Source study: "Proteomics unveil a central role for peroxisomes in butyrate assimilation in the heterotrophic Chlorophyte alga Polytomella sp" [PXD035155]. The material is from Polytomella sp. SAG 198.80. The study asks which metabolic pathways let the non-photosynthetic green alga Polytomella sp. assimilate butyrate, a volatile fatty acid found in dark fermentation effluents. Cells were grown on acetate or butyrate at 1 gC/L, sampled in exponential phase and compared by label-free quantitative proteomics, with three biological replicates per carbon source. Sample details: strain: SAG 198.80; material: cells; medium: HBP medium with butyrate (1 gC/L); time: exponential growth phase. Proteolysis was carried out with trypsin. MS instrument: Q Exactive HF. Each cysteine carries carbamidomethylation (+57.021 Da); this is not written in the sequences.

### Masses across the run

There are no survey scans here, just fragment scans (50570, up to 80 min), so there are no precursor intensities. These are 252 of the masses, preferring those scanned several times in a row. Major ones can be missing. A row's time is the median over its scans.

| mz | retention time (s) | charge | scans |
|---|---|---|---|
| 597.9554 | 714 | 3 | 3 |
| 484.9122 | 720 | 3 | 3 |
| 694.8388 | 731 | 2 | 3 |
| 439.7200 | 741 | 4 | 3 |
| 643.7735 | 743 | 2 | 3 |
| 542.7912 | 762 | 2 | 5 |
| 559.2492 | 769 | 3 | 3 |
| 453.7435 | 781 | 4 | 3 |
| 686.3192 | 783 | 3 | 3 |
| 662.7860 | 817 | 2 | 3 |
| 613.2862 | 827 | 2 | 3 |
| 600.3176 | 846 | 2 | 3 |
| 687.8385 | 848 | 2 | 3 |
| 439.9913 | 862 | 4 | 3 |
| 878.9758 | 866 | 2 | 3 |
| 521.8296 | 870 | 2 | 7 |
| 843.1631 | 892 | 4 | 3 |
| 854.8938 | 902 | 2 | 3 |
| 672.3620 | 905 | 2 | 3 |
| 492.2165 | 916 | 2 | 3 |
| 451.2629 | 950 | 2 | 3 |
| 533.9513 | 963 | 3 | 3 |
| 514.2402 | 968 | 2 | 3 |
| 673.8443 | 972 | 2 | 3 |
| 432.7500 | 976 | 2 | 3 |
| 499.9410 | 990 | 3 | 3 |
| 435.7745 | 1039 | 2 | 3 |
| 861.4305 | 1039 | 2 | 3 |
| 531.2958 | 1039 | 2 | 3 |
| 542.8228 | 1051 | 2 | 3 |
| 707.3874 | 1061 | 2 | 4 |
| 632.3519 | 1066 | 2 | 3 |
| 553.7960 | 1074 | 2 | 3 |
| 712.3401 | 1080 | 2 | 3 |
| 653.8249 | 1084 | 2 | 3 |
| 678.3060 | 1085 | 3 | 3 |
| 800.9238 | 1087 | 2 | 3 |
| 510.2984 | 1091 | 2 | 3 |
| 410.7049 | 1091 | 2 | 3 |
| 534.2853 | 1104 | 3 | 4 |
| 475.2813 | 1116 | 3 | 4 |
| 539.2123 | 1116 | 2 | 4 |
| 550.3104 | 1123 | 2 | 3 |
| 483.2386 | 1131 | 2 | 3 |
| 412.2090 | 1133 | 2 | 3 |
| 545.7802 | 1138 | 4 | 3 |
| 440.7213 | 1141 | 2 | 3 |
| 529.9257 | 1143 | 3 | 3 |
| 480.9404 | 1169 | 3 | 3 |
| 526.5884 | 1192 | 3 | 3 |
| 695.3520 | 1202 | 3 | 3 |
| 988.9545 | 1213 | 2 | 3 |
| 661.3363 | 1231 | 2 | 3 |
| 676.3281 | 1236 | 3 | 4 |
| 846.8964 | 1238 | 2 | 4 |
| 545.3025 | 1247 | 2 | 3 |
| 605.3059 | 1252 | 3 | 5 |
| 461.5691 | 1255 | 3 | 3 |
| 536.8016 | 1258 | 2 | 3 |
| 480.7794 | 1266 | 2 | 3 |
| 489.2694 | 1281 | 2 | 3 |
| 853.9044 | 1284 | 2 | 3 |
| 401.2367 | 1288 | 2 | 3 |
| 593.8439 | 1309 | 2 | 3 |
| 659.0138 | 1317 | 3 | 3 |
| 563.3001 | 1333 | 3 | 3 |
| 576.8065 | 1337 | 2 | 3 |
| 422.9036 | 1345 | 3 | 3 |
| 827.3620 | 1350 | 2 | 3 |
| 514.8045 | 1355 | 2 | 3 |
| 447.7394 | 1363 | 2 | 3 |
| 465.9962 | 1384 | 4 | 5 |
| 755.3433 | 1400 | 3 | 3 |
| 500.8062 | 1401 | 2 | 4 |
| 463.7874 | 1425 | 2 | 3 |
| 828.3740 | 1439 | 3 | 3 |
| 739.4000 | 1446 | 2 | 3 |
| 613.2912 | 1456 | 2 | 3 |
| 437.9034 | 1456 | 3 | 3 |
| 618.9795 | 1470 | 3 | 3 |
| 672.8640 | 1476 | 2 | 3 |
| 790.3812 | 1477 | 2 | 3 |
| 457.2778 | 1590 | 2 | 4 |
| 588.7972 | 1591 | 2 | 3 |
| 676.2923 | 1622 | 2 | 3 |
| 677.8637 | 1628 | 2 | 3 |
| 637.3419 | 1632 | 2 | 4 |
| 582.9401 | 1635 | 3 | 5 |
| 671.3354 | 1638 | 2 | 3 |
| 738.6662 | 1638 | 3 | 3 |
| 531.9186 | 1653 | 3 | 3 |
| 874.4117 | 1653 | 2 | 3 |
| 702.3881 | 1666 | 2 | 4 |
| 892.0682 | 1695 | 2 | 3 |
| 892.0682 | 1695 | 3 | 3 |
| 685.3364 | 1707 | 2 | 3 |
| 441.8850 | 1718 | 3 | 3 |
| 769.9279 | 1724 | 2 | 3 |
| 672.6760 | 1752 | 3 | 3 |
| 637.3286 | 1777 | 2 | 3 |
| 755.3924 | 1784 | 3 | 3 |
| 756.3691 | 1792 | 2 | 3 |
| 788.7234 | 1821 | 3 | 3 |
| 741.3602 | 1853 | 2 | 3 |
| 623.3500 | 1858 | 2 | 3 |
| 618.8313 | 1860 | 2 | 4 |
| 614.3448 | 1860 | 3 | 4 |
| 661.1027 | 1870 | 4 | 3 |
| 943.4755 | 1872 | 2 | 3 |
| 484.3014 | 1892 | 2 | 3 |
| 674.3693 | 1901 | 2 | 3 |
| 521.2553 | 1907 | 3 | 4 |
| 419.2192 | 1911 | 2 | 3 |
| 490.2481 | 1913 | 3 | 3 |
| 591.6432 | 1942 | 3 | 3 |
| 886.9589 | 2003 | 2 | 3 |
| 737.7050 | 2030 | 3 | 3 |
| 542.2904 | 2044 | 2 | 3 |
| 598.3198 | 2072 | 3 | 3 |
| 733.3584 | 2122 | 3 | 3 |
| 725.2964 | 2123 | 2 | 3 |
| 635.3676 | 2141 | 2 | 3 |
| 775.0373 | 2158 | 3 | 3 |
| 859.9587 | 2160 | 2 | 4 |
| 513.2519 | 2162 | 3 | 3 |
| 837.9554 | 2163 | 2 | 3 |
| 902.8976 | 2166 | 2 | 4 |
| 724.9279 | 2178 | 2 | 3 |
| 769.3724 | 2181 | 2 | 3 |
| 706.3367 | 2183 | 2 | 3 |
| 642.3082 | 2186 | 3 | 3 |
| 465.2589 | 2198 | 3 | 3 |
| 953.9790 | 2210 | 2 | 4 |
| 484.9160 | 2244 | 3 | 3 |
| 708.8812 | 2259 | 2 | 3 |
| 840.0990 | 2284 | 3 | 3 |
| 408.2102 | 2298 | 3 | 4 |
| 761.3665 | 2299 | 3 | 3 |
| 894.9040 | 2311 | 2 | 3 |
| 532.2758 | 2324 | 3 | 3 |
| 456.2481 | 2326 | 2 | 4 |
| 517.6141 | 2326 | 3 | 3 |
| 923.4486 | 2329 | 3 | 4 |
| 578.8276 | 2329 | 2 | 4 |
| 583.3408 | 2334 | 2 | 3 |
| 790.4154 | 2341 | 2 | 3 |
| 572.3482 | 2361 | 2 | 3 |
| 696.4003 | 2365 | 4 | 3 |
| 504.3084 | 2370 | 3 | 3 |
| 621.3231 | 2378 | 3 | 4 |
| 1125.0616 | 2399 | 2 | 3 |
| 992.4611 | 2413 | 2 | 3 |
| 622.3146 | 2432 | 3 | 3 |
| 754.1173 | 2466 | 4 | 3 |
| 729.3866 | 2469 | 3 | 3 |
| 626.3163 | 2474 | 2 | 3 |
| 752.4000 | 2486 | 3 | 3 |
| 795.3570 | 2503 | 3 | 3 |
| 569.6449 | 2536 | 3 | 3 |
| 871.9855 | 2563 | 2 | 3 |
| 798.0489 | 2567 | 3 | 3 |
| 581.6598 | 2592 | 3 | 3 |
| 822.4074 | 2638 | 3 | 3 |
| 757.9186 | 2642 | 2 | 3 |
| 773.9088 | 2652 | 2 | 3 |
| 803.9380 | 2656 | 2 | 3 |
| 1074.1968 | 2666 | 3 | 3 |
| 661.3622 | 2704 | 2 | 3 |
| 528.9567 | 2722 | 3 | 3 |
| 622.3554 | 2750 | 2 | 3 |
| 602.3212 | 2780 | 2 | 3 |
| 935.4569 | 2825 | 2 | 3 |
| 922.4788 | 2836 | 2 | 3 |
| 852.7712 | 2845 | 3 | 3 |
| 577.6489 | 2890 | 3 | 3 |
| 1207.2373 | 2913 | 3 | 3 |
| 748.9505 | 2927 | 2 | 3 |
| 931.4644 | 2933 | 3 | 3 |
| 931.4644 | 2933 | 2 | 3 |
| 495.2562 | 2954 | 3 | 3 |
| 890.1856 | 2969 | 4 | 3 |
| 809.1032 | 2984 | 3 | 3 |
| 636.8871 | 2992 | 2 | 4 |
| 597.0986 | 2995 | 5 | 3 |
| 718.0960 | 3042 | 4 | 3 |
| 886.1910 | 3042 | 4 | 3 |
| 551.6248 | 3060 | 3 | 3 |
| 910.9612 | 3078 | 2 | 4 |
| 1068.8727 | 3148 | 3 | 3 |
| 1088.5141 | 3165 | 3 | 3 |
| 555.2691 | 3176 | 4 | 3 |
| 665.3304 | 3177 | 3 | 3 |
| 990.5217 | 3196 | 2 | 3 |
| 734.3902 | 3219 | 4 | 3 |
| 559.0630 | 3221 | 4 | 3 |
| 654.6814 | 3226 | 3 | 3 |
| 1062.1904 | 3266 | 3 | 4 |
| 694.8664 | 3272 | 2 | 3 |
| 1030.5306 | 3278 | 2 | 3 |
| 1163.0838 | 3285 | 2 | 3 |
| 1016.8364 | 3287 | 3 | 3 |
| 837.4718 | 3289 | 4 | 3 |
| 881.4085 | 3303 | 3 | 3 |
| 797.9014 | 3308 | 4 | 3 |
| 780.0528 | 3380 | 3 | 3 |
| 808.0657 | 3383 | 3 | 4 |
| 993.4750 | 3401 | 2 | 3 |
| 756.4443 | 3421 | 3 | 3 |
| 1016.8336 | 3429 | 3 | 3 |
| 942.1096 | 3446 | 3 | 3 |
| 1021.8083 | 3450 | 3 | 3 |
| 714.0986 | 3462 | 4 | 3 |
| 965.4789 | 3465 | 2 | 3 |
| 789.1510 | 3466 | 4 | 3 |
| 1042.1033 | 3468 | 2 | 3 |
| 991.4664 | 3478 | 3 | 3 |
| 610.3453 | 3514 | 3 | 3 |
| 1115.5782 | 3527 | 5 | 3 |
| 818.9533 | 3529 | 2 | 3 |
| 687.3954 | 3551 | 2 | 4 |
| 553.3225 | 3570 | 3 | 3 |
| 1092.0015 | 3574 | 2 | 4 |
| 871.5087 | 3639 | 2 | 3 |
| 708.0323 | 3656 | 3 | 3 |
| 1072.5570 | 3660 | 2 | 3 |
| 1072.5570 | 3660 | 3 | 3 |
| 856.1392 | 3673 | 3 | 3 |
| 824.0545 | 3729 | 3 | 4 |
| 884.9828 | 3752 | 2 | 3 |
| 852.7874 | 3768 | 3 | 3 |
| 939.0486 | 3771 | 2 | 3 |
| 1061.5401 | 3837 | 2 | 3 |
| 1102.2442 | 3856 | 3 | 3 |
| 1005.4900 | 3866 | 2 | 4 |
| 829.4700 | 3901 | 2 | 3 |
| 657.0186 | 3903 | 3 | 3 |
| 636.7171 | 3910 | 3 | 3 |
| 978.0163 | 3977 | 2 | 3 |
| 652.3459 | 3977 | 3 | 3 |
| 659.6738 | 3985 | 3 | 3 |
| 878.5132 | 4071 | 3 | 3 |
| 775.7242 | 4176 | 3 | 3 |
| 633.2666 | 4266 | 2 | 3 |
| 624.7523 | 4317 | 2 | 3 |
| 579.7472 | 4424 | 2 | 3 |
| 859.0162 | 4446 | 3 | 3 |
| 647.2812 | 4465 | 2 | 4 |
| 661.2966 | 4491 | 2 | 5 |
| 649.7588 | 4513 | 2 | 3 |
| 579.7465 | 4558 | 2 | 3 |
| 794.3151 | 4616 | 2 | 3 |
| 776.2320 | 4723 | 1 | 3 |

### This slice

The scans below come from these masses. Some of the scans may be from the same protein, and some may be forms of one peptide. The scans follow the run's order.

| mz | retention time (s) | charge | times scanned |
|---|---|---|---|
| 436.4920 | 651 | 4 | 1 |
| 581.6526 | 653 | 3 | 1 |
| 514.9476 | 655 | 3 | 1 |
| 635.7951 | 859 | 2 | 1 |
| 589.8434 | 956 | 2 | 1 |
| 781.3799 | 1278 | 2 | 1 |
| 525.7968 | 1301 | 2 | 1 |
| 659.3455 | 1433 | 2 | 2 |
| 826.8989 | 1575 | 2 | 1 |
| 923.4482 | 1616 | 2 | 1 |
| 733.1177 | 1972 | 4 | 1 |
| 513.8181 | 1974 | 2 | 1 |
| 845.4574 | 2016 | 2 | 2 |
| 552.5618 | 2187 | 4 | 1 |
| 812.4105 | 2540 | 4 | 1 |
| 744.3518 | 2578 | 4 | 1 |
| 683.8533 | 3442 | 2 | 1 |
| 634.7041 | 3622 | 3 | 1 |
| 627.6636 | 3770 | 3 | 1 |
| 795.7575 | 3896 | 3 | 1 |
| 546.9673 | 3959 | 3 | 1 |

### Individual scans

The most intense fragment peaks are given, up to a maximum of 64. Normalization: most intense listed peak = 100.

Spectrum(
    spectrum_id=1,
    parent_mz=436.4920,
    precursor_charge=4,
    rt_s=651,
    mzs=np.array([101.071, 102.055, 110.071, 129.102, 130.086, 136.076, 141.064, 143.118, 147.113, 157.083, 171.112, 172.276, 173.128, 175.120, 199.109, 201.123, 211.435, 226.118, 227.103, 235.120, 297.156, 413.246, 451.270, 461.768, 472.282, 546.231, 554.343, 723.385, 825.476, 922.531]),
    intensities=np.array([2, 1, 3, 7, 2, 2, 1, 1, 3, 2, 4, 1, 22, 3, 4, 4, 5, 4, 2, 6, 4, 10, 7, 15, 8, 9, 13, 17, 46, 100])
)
Rank 1: TVPTTSPHPPQKPEVK
Confidence: 90%
Annotated peaks: 147.113: y1, 472.282: y4, 825.476: y7, 413.246: y7^2, 922.531: y8, 461.768: y8^2, 723.385: y13^2, 201.123: b2, 129.102: y1-18, 130.086: y1-17, 173.128: a2, 171.112: PT-28 internal, 199.109: PT internal, 226.118: PQ internal, 227.103: PE internal, 235.120: PH internal, 101.071: immonium Q, 102.055: immonium E, 110.071: immonium H

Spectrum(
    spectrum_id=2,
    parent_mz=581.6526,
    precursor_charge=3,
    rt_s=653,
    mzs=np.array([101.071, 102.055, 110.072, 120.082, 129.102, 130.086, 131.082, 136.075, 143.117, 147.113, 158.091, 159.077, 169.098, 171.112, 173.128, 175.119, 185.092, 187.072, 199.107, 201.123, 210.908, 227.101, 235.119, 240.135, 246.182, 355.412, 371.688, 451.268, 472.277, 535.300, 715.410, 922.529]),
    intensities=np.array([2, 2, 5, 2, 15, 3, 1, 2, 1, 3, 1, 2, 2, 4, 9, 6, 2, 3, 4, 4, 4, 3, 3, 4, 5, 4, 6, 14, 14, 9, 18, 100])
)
Same neutral mass as scan 1, in a different charge state and at about the same time. Shared peaks include scan 1's b2, y1, y4 and y8.
Rank 1: TVPTTSPHPPQKPEVK
Confidence: 90%
Annotated peaks: 147.113: y1, 246.182: y2, 472.277: y4, 922.529: y8, 201.123: b2, 129.102: y1-18, 130.086: y1-17, 173.128: a2, 171.112: PT-28 internal, 185.092: SP internal, 199.107: PT internal, 227.101: PE internal, 235.119: PH internal, 451.268: PPQK internal, 101.071: immonium Q, 102.055: immonium E, 110.072: immonium H

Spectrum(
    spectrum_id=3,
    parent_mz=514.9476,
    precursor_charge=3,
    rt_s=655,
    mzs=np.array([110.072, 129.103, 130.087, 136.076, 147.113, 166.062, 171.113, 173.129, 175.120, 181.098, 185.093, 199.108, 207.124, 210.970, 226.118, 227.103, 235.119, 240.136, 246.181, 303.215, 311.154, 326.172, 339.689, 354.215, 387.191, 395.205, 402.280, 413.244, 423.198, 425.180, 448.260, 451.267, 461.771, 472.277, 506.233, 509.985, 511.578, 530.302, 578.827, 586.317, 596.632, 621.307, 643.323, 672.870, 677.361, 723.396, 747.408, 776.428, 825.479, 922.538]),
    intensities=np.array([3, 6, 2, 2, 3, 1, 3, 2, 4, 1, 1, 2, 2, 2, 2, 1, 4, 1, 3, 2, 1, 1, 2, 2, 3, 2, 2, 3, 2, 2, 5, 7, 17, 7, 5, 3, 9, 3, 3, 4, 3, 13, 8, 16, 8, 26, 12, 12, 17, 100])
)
Against scan 2, the neutral mass is about 200.12 Da lighter. Recurring here: that scan's y1, y2, y4 and y8.
Rank 1: PTTSPHPPQKPEVK
Confidence: 99%
Annotated peaks: 147.113: y1, 246.181: y2, 472.277: y4, 825.479: y7, 413.244: y7^2, 922.538: y8, 461.771: y8^2, 530.302: y9^2, 578.827: y10^2, 672.870: y12^2, 723.396: y13^2, 199.108: b2, 387.191: b4, 621.307: b6, 311.154: b6^2, 129.103: y1-18, 130.087: y1-17, 181.098: b2-18, 171.113: a2, 185.093: SP internal, 207.124: PH-28 internal, 226.118: PQ internal, 227.103: PE internal, 235.119: PH internal, 326.172: PEV internal, 354.215: PQK internal, 423.198: TSPH internal, 451.267: PPQK internal, 677.361: PPQKPE internal, 110.072: immonium H

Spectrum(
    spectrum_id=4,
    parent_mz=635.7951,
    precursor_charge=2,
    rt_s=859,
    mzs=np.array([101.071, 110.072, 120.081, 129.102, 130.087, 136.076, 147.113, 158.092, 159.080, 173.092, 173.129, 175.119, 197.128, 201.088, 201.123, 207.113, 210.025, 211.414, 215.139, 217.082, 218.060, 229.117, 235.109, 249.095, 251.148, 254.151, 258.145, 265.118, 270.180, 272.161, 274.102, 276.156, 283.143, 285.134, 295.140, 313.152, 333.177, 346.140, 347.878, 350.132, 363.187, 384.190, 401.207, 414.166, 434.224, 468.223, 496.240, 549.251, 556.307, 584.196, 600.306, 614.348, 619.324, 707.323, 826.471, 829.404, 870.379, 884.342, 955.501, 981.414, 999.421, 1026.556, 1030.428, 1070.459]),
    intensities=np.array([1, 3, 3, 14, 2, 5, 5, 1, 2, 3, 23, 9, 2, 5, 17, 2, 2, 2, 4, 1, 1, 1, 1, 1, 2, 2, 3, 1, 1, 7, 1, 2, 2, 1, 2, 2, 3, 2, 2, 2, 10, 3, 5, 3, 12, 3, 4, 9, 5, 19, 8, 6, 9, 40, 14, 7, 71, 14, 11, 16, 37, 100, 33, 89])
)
Rank 1: SLAEYASDASEK
Confidence: 99%
Annotated peaks: 147.113: y1, 276.156: y2, 363.187: y3, 434.224: y4, 549.251: y5, 707.323: y7, 870.379: y8, 999.421: y9, 1070.459: y10, 201.123: b2, 272.161: b3, 401.207: b4, 129.102: y1-18, 130.087: y1-17, 258.145: y2-18, 981.414: y9-18, 254.151: b3-18, 173.129: a2, 173.092: AE-28 internal, 201.088: AE internal, 207.113: YA-28 internal, 217.082: SE internal, 235.109: YA internal, 274.102: ASD internal, 136.076: immonium Y

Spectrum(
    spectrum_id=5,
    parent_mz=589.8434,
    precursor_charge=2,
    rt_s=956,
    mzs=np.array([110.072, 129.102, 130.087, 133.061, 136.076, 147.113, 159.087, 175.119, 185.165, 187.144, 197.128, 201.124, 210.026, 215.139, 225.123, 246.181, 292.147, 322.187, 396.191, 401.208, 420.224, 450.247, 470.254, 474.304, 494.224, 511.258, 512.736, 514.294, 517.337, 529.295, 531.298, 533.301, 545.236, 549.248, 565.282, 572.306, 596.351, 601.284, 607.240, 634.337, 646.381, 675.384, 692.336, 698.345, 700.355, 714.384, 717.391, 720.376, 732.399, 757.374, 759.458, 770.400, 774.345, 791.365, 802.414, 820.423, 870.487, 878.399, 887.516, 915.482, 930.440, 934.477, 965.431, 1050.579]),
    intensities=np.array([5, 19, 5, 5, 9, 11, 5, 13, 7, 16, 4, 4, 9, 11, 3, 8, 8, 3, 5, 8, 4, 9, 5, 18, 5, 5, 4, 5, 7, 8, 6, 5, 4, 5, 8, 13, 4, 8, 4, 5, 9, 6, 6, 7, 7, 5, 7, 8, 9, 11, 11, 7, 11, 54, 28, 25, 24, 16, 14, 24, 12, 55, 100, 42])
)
Rank 1: KYQLEASIVK
Confidence: 99%
Annotated peaks: 147.113: y1, 246.181: y2, 517.337: y5, 646.381: y6, 759.458: y7, 887.516: y8, 1050.579: y9, 420.224: b3, 533.301: b4, 820.423: b7, 129.102: y1-18, 130.087: y1-17, 870.487: y8-17, 802.414: b7-18, 915.482: b8-18, 136.076: immonium Y
Further peaks fit a co-eluting peptide: TLSSPEDQFR/2 at m/z 590.29, with 175.119: y1, 215.139: b2, 322.187: y2, 450.247: y3, 791.365: y6, 878.399: y7, 965.431: y8

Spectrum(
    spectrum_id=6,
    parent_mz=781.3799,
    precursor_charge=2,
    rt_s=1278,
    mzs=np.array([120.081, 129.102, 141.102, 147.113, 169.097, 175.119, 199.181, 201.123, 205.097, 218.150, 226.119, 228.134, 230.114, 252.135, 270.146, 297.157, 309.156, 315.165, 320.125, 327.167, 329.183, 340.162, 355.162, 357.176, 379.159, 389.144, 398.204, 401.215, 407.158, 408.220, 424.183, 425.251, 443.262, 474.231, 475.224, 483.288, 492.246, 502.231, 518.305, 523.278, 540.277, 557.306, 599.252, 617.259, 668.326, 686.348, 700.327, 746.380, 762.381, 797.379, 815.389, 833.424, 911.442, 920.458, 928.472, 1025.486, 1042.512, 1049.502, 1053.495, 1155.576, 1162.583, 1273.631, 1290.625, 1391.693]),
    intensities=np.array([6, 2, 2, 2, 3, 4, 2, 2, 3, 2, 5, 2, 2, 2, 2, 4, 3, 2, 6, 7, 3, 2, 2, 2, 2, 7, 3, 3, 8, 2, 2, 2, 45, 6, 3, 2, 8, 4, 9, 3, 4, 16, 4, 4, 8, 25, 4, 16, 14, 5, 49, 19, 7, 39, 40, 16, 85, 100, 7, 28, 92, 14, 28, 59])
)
Rank 1: FGDSINLEENPQAK
Confidence: 99%
Annotated peaks: 147.113: y1, 218.150: y2, 443.262: y4, 557.306: y5, 686.348: y6, 815.389: y7, 928.472: y8, 1042.512: y9, 205.097: b2, 320.125: b3, 407.158: b4, 129.102: y1-18, 201.123: y2-17, 329.183: y3-17, 425.251: y4-18, 540.277: y5-17, 797.379: y7-18, 911.442: y8-17, 1025.486: y9-17, 389.144: b4-18, 502.231: b5-18, 617.259: b6-17, 379.159: a4, 226.119: PQ internal, 228.134: IN internal, 297.157: PQA internal, 315.165: SIN internal, 340.162: NPQ internal, 357.176: NLE internal, 120.081: immonium F
Further peaks fit a co-eluting peptide: APTQLESSCINAIR/2 at m/z 780.40, with 169.097: b2, 175.119: y1, 270.146: b3, 398.204: b4, 920.458: y8, 1049.502: y9, 1162.583: y10, 1391.693: y12

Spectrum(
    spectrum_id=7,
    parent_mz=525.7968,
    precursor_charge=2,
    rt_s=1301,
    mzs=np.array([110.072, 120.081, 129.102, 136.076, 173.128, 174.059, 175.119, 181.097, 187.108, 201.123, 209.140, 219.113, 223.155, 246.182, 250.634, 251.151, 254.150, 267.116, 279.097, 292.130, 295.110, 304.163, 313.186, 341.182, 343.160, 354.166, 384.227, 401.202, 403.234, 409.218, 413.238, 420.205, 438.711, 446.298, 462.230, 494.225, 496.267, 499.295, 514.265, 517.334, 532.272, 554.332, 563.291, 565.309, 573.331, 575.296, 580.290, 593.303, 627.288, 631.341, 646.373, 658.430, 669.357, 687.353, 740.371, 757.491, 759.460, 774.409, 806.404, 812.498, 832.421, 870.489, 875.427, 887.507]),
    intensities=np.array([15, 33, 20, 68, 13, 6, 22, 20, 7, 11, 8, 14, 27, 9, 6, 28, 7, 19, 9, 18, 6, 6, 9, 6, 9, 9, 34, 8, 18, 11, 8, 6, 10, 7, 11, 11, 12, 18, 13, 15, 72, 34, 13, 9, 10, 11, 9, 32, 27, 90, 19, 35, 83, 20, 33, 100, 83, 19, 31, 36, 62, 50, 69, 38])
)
Against scan 5, this peptide measures about 128.09 Da lighter. Shared peaks include that scan's y2, y5, y6, y7 and y8. Moved by the same mass: scan 5's b3 to 292.130 (b2 here).
Rank 1: YQLEASIVK
Confidence: 99%
Annotated peaks: 246.182: y2, 446.298: y4, 517.334: y5, 646.373: y6, 759.460: y7, 887.507: y8, 292.130: b2, 129.102: y1-18, 870.489: y8-17, 136.076: immonium Y

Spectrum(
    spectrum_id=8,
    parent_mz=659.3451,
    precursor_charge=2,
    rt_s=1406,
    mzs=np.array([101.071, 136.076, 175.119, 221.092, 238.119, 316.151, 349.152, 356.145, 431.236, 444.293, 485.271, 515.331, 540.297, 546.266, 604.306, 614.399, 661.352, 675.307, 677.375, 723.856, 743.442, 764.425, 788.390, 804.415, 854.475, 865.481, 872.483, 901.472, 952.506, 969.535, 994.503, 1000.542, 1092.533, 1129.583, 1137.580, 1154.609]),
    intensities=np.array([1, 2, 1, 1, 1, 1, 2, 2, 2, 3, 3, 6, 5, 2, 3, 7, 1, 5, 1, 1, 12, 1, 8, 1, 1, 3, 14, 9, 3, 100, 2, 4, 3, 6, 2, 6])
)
Rank 1: SVEVLLEDQQR picked at isotope +2
Confidence: 99%
Annotated peaks: 175.119: y1, 431.236: y3, 546.266: y4, 675.307: y5, 788.390: y6, 901.472: y7, 1000.542: y8, 1129.583: y9, 316.151: b3, 101.071: immonium Q

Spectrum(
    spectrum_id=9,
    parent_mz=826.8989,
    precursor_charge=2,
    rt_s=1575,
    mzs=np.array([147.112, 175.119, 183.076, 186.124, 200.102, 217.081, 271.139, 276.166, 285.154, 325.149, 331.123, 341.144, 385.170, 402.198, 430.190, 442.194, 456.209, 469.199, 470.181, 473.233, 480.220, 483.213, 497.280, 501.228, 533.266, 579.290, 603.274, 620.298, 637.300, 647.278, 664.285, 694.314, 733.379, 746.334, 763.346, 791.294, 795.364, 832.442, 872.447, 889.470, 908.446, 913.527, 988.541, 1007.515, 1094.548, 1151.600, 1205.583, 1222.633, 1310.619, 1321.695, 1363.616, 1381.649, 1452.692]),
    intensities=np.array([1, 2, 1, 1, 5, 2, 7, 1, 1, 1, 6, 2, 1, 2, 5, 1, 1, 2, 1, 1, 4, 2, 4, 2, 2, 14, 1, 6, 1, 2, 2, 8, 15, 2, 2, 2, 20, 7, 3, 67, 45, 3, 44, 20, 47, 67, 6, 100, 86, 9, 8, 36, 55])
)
Rank 1: AQAASESVLTDVSMSR picked at isotope +1
Confidence: 99%
Annotated peaks: 175.119: y1, 480.220: y4, 579.290: y5, 694.314: y6, 795.364: y7, 908.446: y8, 1007.515: y9, 1094.548: y10, 1310.619: y12, 1381.649: y13, 1452.692: y14, 200.102: b2, 271.139: b3, 1205.583: y11-18, 183.076: b2-17, 325.149: b4-17, 217.081: SE internal

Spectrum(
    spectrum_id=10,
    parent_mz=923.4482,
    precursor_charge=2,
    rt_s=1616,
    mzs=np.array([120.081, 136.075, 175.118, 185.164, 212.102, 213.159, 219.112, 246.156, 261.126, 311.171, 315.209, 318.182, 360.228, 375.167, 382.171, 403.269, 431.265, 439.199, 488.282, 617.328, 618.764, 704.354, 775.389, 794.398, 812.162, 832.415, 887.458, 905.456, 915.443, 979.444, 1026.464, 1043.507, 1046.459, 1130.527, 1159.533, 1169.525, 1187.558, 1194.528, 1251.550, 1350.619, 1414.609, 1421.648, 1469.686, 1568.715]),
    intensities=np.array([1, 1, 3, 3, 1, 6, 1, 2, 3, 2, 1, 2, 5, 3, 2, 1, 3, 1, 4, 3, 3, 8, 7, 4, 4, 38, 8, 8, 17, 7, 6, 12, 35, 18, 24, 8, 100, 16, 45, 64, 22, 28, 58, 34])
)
Rank 1: IVFAYGSQM[Oxidation]GASEEIAR picked at isotope +1
Confidence: 99%
Annotated peaks: 175.118: y1, 246.156: y2, 488.282: y4, 617.328: y5, 704.354: y6, 775.389: y7, 832.415: y8, 979.444: y9, 1194.528: y11, 1251.550: y12, 1414.609: y13, 213.159: b2, 360.228: b3, 431.265: b4, 1043.507: y10-64, 1187.558: y12-64, 1350.619: y13-64, 185.164: a2, 403.269: a4, 318.182: VFA internal, 439.199: FAYG internal, 120.081: immonium F, 136.075: immonium Y

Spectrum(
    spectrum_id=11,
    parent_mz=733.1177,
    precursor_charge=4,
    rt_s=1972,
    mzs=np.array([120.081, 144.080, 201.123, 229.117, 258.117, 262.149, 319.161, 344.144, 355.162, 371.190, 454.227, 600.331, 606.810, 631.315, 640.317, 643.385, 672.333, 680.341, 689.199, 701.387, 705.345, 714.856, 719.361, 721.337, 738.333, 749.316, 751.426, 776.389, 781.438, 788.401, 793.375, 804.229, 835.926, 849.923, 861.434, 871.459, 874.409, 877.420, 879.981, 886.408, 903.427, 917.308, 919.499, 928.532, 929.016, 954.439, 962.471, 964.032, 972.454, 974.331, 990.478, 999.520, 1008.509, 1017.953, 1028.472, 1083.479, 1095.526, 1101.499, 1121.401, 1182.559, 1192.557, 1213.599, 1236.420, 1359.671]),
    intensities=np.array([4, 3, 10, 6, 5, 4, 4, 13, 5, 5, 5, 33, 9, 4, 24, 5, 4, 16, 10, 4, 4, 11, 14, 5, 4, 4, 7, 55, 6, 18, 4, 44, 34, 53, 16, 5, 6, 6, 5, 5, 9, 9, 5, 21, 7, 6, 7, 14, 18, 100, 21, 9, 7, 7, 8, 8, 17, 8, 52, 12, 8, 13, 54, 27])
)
Rank 1: LEQLDKPIESHFNFIQSDSTPQEVK
Confidence: 90%
Annotated peaks: 600.331: y5, 701.387: y6, 788.401: y7, 903.427: y8, 990.478: y9, 371.190: b3, 719.361: b12^2, 776.389: b13^2, 849.923: b14^2, 886.408: y8-17, 972.454: y9-18, 1101.499: y10-17, 1213.599: y11-18, 355.162: PQE internal, 454.227: PQEV internal, 120.081: immonium F

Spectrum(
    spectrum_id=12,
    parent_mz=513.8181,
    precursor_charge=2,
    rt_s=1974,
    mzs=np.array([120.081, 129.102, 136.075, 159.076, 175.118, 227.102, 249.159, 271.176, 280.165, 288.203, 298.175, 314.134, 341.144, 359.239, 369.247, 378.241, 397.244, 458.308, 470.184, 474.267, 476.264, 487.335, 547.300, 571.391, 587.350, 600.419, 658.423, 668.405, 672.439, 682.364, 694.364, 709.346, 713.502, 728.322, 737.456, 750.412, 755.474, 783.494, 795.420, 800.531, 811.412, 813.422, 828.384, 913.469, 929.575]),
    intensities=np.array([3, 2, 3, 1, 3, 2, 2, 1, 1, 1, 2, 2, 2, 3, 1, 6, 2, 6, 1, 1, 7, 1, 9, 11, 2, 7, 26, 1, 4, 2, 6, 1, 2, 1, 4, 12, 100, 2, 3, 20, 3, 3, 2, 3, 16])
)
Rank 1: [Acetyl]-SKPTVLALR
Confidence: 70%
Close rivals: [Acetyl]-SPKTVLALR, probability 20%
These differ by one swap of neighbours.
Annotated peaks, assuming the first: 175.118: y1, 288.203: y2, 359.239: y3, 571.391: y5, 672.439: y6, 271.176: y2-17

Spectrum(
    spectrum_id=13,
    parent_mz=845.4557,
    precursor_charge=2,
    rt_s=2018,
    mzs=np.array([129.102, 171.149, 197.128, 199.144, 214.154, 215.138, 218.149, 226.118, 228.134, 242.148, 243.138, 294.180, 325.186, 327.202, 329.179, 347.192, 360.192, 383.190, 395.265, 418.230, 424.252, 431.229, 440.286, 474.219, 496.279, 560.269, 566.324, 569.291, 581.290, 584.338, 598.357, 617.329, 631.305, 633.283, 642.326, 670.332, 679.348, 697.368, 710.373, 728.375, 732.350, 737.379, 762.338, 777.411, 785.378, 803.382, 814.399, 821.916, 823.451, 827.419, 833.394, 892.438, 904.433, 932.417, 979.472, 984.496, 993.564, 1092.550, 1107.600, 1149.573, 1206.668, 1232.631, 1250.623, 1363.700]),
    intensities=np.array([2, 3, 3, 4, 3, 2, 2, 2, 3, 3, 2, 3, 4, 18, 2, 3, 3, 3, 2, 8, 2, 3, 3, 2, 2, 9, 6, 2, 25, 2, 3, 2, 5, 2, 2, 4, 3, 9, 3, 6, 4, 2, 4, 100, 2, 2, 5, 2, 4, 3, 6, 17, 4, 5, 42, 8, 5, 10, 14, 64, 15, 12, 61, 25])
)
Rank 1: VVQLTGLSDPVYAEAK
Confidence: 99%
Annotated peaks: 218.149: y2, 347.192: y3, 418.230: y4, 581.290: y5, 777.411: y7, 892.438: y8, 979.472: y9, 1092.550: y10, 1149.573: y11, 1250.623: y12, 1363.700: y13, 199.144: b2, 327.202: b3, 440.286: b4, 598.357: b6, 129.102: y1-18, 329.179: y3-18, 737.379: y14-18^2, 171.149: a2, 197.128: PV internal, 214.154: QL-28 internal, 215.138: LT internal, 228.134: VQ internal, 242.148: QL internal, 360.192: PVY internal, 431.229: PVYA internal, 560.269: PVYAE internal, 631.305: PVYAEA internal

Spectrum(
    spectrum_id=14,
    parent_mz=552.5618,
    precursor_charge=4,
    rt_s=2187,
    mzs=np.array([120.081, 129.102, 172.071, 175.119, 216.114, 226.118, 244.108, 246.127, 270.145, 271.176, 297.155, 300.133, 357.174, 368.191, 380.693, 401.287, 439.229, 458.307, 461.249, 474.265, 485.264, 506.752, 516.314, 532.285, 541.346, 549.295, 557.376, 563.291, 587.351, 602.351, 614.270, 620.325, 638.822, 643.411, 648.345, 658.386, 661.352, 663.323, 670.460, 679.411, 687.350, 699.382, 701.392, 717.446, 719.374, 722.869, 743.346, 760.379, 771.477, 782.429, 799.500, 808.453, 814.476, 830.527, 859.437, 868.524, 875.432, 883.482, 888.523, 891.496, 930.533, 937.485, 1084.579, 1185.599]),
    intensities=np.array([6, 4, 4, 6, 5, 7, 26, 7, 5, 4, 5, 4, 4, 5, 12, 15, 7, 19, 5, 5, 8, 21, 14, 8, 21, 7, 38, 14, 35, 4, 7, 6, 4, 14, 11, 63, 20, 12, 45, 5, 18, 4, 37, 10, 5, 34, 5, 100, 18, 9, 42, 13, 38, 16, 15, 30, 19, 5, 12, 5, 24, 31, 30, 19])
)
Rank 1: PGAAAATPTHHLLTPLAADLLR
Confidence: 99%
Annotated peaks: 175.119: y1, 401.287: y3, 516.314: y4, 587.351: y5, 658.386: y6, 771.477: y7, 868.524: y8, 226.118: b3, 297.155: b4, 368.191: b5, 439.229: b6, 875.432: b10, 506.752: b11^2, 563.291: b12^2, 271.176: y2-17, 661.352: b14-18^2, 270.145: ATP internal

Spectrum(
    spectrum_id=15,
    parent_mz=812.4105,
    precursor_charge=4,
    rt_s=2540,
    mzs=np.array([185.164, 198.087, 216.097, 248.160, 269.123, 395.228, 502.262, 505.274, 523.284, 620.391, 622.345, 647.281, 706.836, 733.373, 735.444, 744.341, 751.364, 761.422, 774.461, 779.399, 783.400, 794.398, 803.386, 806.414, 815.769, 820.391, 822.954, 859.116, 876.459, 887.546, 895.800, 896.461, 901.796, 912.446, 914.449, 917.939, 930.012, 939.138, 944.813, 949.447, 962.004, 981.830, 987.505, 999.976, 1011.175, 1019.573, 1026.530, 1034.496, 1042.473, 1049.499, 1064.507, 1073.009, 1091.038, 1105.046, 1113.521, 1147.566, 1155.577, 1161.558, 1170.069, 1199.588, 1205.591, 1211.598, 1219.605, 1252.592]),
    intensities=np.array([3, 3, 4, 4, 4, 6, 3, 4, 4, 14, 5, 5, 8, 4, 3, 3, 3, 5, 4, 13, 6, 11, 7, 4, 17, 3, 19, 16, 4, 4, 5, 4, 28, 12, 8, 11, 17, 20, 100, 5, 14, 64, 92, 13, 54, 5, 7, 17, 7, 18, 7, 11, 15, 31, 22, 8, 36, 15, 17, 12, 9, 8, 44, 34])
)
Rank 1: GGTAQEEESLRDDLTPYREPPAVLVQFTK
Confidence: 90%
Annotated peaks: 248.160: y2, 395.228: y3, 523.284: y4, 622.345: y5, 735.444: y6, 822.954: y14^2, 930.012: y16^2, 815.769: y21^3, 901.796: y23^3, 944.813: y24^3, 987.505: y25^3, 1011.175: y26^3, 216.097: b3, 505.274: y4-18, 887.546: y8-18, 198.087: b3-18, 269.123: b4-18

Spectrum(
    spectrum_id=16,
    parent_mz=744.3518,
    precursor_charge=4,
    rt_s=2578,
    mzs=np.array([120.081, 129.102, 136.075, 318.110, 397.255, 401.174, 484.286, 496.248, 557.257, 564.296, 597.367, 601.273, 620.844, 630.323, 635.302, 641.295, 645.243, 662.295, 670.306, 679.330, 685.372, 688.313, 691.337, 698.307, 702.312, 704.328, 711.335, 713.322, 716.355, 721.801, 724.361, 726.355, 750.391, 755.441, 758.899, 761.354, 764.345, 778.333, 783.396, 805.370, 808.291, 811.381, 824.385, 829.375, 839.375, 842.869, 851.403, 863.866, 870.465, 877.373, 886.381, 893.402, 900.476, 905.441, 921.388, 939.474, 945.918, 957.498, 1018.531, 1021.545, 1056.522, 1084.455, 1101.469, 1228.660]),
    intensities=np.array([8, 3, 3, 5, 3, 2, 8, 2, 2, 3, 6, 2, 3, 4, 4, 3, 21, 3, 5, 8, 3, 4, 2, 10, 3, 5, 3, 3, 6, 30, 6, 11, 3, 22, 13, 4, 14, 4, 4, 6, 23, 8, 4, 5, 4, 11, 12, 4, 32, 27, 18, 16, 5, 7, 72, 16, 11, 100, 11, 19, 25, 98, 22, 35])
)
Rank 1: REDEDYLYKDDLESFVSDGTLSHLK
Confidence: 99%
Annotated peaks: 397.255: y3, 484.286: y4, 597.367: y5, 755.441: y7, 870.465: y8, 957.498: y9, 401.174: b3, 645.243: b5, 921.388: b7, 1084.455: b8, 721.801: b11^2, 842.869: b13^2, 886.381: b14^2, 702.312: b17^3, 129.102: y1-18, 939.474: y9-18, 877.373: b14-18^2, 1101.469: b18-18^2, 893.402: a7, 120.081: immonium F, 136.075: immonium Y

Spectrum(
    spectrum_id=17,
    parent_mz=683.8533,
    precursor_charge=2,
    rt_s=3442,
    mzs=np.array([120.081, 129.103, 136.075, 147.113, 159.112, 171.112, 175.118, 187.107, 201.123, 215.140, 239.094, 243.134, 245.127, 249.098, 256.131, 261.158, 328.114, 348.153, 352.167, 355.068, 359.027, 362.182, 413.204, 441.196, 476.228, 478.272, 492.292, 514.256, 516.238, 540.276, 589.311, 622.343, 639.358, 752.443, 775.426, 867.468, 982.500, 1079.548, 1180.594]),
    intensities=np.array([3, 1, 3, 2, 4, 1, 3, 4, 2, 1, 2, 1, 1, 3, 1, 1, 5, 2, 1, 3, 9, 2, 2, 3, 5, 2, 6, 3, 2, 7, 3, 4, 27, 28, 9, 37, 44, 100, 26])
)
Rank 1: SVTPDDIFGFLR
Confidence: 99%
Annotated peaks: 175.118: y1, 492.292: y4, 639.358: y5, 752.443: y6, 867.468: y7, 982.500: y8, 1079.548: y9, 540.276: y9^2, 1180.594: y10, 187.107: b2, 159.112: a2, 201.123: VT internal, 261.158: IF internal, 328.114: PDD internal, 352.167: FGF internal, 413.204: VTPD internal, 441.196: PDDI internal, 120.081: immonium F

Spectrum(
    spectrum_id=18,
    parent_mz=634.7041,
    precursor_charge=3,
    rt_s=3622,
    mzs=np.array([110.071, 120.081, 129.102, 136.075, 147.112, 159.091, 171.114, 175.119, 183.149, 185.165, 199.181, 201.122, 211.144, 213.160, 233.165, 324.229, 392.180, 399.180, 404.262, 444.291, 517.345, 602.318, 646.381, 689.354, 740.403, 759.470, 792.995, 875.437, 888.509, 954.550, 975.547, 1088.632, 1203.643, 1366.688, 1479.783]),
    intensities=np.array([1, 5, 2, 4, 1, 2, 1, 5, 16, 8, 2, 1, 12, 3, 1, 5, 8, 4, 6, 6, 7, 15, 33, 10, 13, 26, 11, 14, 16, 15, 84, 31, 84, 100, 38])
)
Rank 1: VIPILYDLSELELTKR
Confidence: 99%
Annotated peaks: 175.119: y1, 404.262: y3, 517.345: y4, 646.381: y5, 759.470: y6, 888.509: y7, 975.547: y8, 1088.632: y9, 1203.643: y10, 1479.783: y12, 740.403: y12^2, 213.160: b2, 185.165: a2, 183.149: IP-28 internal, 201.122: LS internal, 211.144: IP internal, 324.229: IPI internal, 392.180: LYD internal, 602.318: PILYD internal, 136.075: immonium Y

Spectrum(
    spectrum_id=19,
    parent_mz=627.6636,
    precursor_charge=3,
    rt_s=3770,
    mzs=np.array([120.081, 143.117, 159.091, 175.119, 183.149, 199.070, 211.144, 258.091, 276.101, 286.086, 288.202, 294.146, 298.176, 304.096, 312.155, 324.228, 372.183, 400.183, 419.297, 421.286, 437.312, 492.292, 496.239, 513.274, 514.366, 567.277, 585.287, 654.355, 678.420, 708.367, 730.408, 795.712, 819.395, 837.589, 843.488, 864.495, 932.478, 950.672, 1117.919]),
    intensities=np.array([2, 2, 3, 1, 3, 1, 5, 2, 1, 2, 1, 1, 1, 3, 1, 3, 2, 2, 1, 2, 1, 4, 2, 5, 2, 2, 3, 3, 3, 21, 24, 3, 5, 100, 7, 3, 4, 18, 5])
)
Rank 1: LSPSTVEAFLQSEGFLR
Confidence: 90%
Annotated peaks: 175.119: y1, 288.202: y2, 492.292: y4, 708.367: y6, 298.176: b3, 932.478: b9, 819.395: y7-17, 120.081: immonium F

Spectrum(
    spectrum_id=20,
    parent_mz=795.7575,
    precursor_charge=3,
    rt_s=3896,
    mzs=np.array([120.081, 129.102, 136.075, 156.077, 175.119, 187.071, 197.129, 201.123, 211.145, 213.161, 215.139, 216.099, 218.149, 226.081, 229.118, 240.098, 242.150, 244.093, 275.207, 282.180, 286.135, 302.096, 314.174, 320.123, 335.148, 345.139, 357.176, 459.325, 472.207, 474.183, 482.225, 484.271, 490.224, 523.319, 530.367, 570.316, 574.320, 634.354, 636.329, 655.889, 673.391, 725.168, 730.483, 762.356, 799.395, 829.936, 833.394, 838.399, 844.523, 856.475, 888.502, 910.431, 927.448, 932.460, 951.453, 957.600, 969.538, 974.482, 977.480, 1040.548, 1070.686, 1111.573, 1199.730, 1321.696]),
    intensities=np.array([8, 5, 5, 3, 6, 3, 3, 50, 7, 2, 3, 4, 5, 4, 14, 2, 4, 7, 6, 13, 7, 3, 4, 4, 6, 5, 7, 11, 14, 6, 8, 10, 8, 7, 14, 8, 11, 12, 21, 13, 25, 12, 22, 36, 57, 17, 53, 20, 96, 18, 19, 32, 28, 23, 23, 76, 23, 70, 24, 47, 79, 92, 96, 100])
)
Rank 1: DLENTENELQELLNSLAALKK
Confidence: 99%
Annotated peaks: 275.207: y2, 459.325: y4, 530.367: y5, 730.483: y7, 844.523: y8, 957.600: y9, 1070.686: y10, 1199.730: y11, 229.118: b2, 472.207: b4, 129.102: y1-18, 655.889: y12-17^2, 1111.573: b20-17^2, 201.123: a2, 216.099: NT internal, 226.081: EN-18 internal, 242.150: LQ internal, 244.093: EN internal, 345.139: ENT internal, 357.176: LEN internal, 474.183: ENTE internal

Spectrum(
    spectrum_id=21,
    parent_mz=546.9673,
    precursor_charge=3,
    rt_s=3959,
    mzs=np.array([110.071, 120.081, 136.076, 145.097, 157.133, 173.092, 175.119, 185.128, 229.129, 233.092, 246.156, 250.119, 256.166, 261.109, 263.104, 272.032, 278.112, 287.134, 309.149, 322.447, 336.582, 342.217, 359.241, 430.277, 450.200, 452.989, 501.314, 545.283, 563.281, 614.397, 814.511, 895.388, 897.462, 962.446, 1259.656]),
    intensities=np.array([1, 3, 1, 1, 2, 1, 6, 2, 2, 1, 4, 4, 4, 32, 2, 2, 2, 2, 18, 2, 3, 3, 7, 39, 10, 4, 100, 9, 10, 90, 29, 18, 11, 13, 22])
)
Rank 1: ATNYLFDSLLAALAR
Confidence: 99%
Annotated peaks: 175.119: y1, 246.156: y2, 359.241: y3, 430.277: y4, 501.314: y5, 614.397: y6, 814.511: y8, 173.092: b2, 287.134: b3, 450.200: b4, 563.281: b5, 229.129: y2-17, 342.217: y3-17, 895.388: b8-17, 145.097: a2, 157.133: LA-28 internal, 185.128: LA internal, 250.119: NY-28 internal, 256.166: LAA internal, 263.104: FD internal, 278.112: NY internal, 120.081: immonium F, 136.076: immonium Y

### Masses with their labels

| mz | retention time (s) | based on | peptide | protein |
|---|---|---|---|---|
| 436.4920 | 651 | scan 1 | TVPTTSPHPPQKPEVK | Methionine synthase reductase (A0A7S0VE18) |
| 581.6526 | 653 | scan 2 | TVPTTSPHPPQKPEVK | Methionine synthase reductase (A0A7S0VE18) |
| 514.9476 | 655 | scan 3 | PTTSPHPPQKPEVK | Methionine synthase reductase (A0A7S0VE18) |
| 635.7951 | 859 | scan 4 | SLAEYASDASEK | Methionine synthase reductase (A0A7S0VE18) |
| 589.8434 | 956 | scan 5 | KYQLEASIVK | Prefoldin subunit 4 (A0A7S0V407) |
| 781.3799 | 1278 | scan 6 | FGDSINLEENPQAK | Prefoldin subunit 4 (A0A7S0V407) |
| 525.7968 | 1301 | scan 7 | YQLEASIVK | Prefoldin subunit 4 (A0A7S0V407) |
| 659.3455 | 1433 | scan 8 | SVEVLLEDQQR picked at isotope +2 | Prefoldin subunit 4 (A0A7S0V407) |
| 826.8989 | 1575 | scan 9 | AQAASESVLTDVSMSR picked at isotope +1 | Peroxin-3 (A0A7S0V7Y1) |
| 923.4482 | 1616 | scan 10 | IVFAYGSQM[Oxidation]GASEEIAR picked at isotope +1 | Methionine synthase reductase (A0A7S0VE18) |
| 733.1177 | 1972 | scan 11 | LEQLDKPIESHFNFIQSDSTPQEVK | Peroxin-3 (A0A7S0V7Y1) |
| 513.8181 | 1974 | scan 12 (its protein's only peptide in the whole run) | [Acetyl]-SKPTVLALR (uncertain) | Uncharacterized protein (A0A7S0VJR0), if the peptide is right (rests on one peptide) |
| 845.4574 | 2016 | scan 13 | VVQLTGLSDPVYAEAK | Coatomer subunit beta (A0A7S0VMM7) |
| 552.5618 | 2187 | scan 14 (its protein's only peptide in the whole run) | PGAAAATPTHHLLTPLAADLLR | Exportin-1 C-terminal domain-containing protein (A0A7S0UXQ6) (rests on one peptide) |
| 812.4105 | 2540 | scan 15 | GGTAQEEESLRDDLTPYREPPAVLVQFTK | Uncharacterized protein (A0A7S0YED7) |
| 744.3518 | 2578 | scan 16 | REDEDYLYKDDLESFVSDGTLSHLK | Methionine synthase reductase (A0A7S0VE18) |
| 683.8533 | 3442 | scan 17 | SVTPDDIFGFLR | Peroxin-3 (A0A7S0V7Y1) |
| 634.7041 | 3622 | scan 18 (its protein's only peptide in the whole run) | VIPILYDLSELELTKR | folate gamma-glutamyl hydrolase (A0A7S0UXU9) (rests on one peptide) |
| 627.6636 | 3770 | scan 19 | LSPSTVEAFLQSEGFLR | Peroxin-3 (A0A7S0V7Y1) |
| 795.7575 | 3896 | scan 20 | DLENTENELQELLNSLAALKK | Prefoldin subunit 4 (A0A7S0V407) |
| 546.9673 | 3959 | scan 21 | ATNYLFDSLLAALAR | Uncharacterized protein (A0A7S0YED7) |

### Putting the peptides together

- Scans 1, 2, 3, 4, 10 and 16: 5 peptides of Methionine synthase reductase (PPAR00522_LOCUS17161, A0A7S0VE18, Polytomella parva). These scans cover residues 102-118, 276-291, 559-570 and 768-792 of its 894 residues.
- Scans 5, 6, 7, 8 and 20: 5 peptides of Prefoldin subunit 4 (PPAR00522_LOCUS14444, A0A7S0V407, Polytomella parva). These scans cover residues 7-17, 28-37, 90-110 and 116-129 of its 129 residues.
- Scans 9, 11, 17 and 19: 4 peptides of Peroxin-3 (PPAR00522_LOCUS14309, A0A7S0V7Y1, Polytomella parva). These scans cover residues 47-71, 178-194 and 204-231 of its 394 residues.
- Scans 15 and 21: 2 peptides of Uncharacterized protein (PPAR00522_LOCUS8131, A0A7S0YED7, Polytomella parva). These scans cover residues 22-65 of its 273 residues.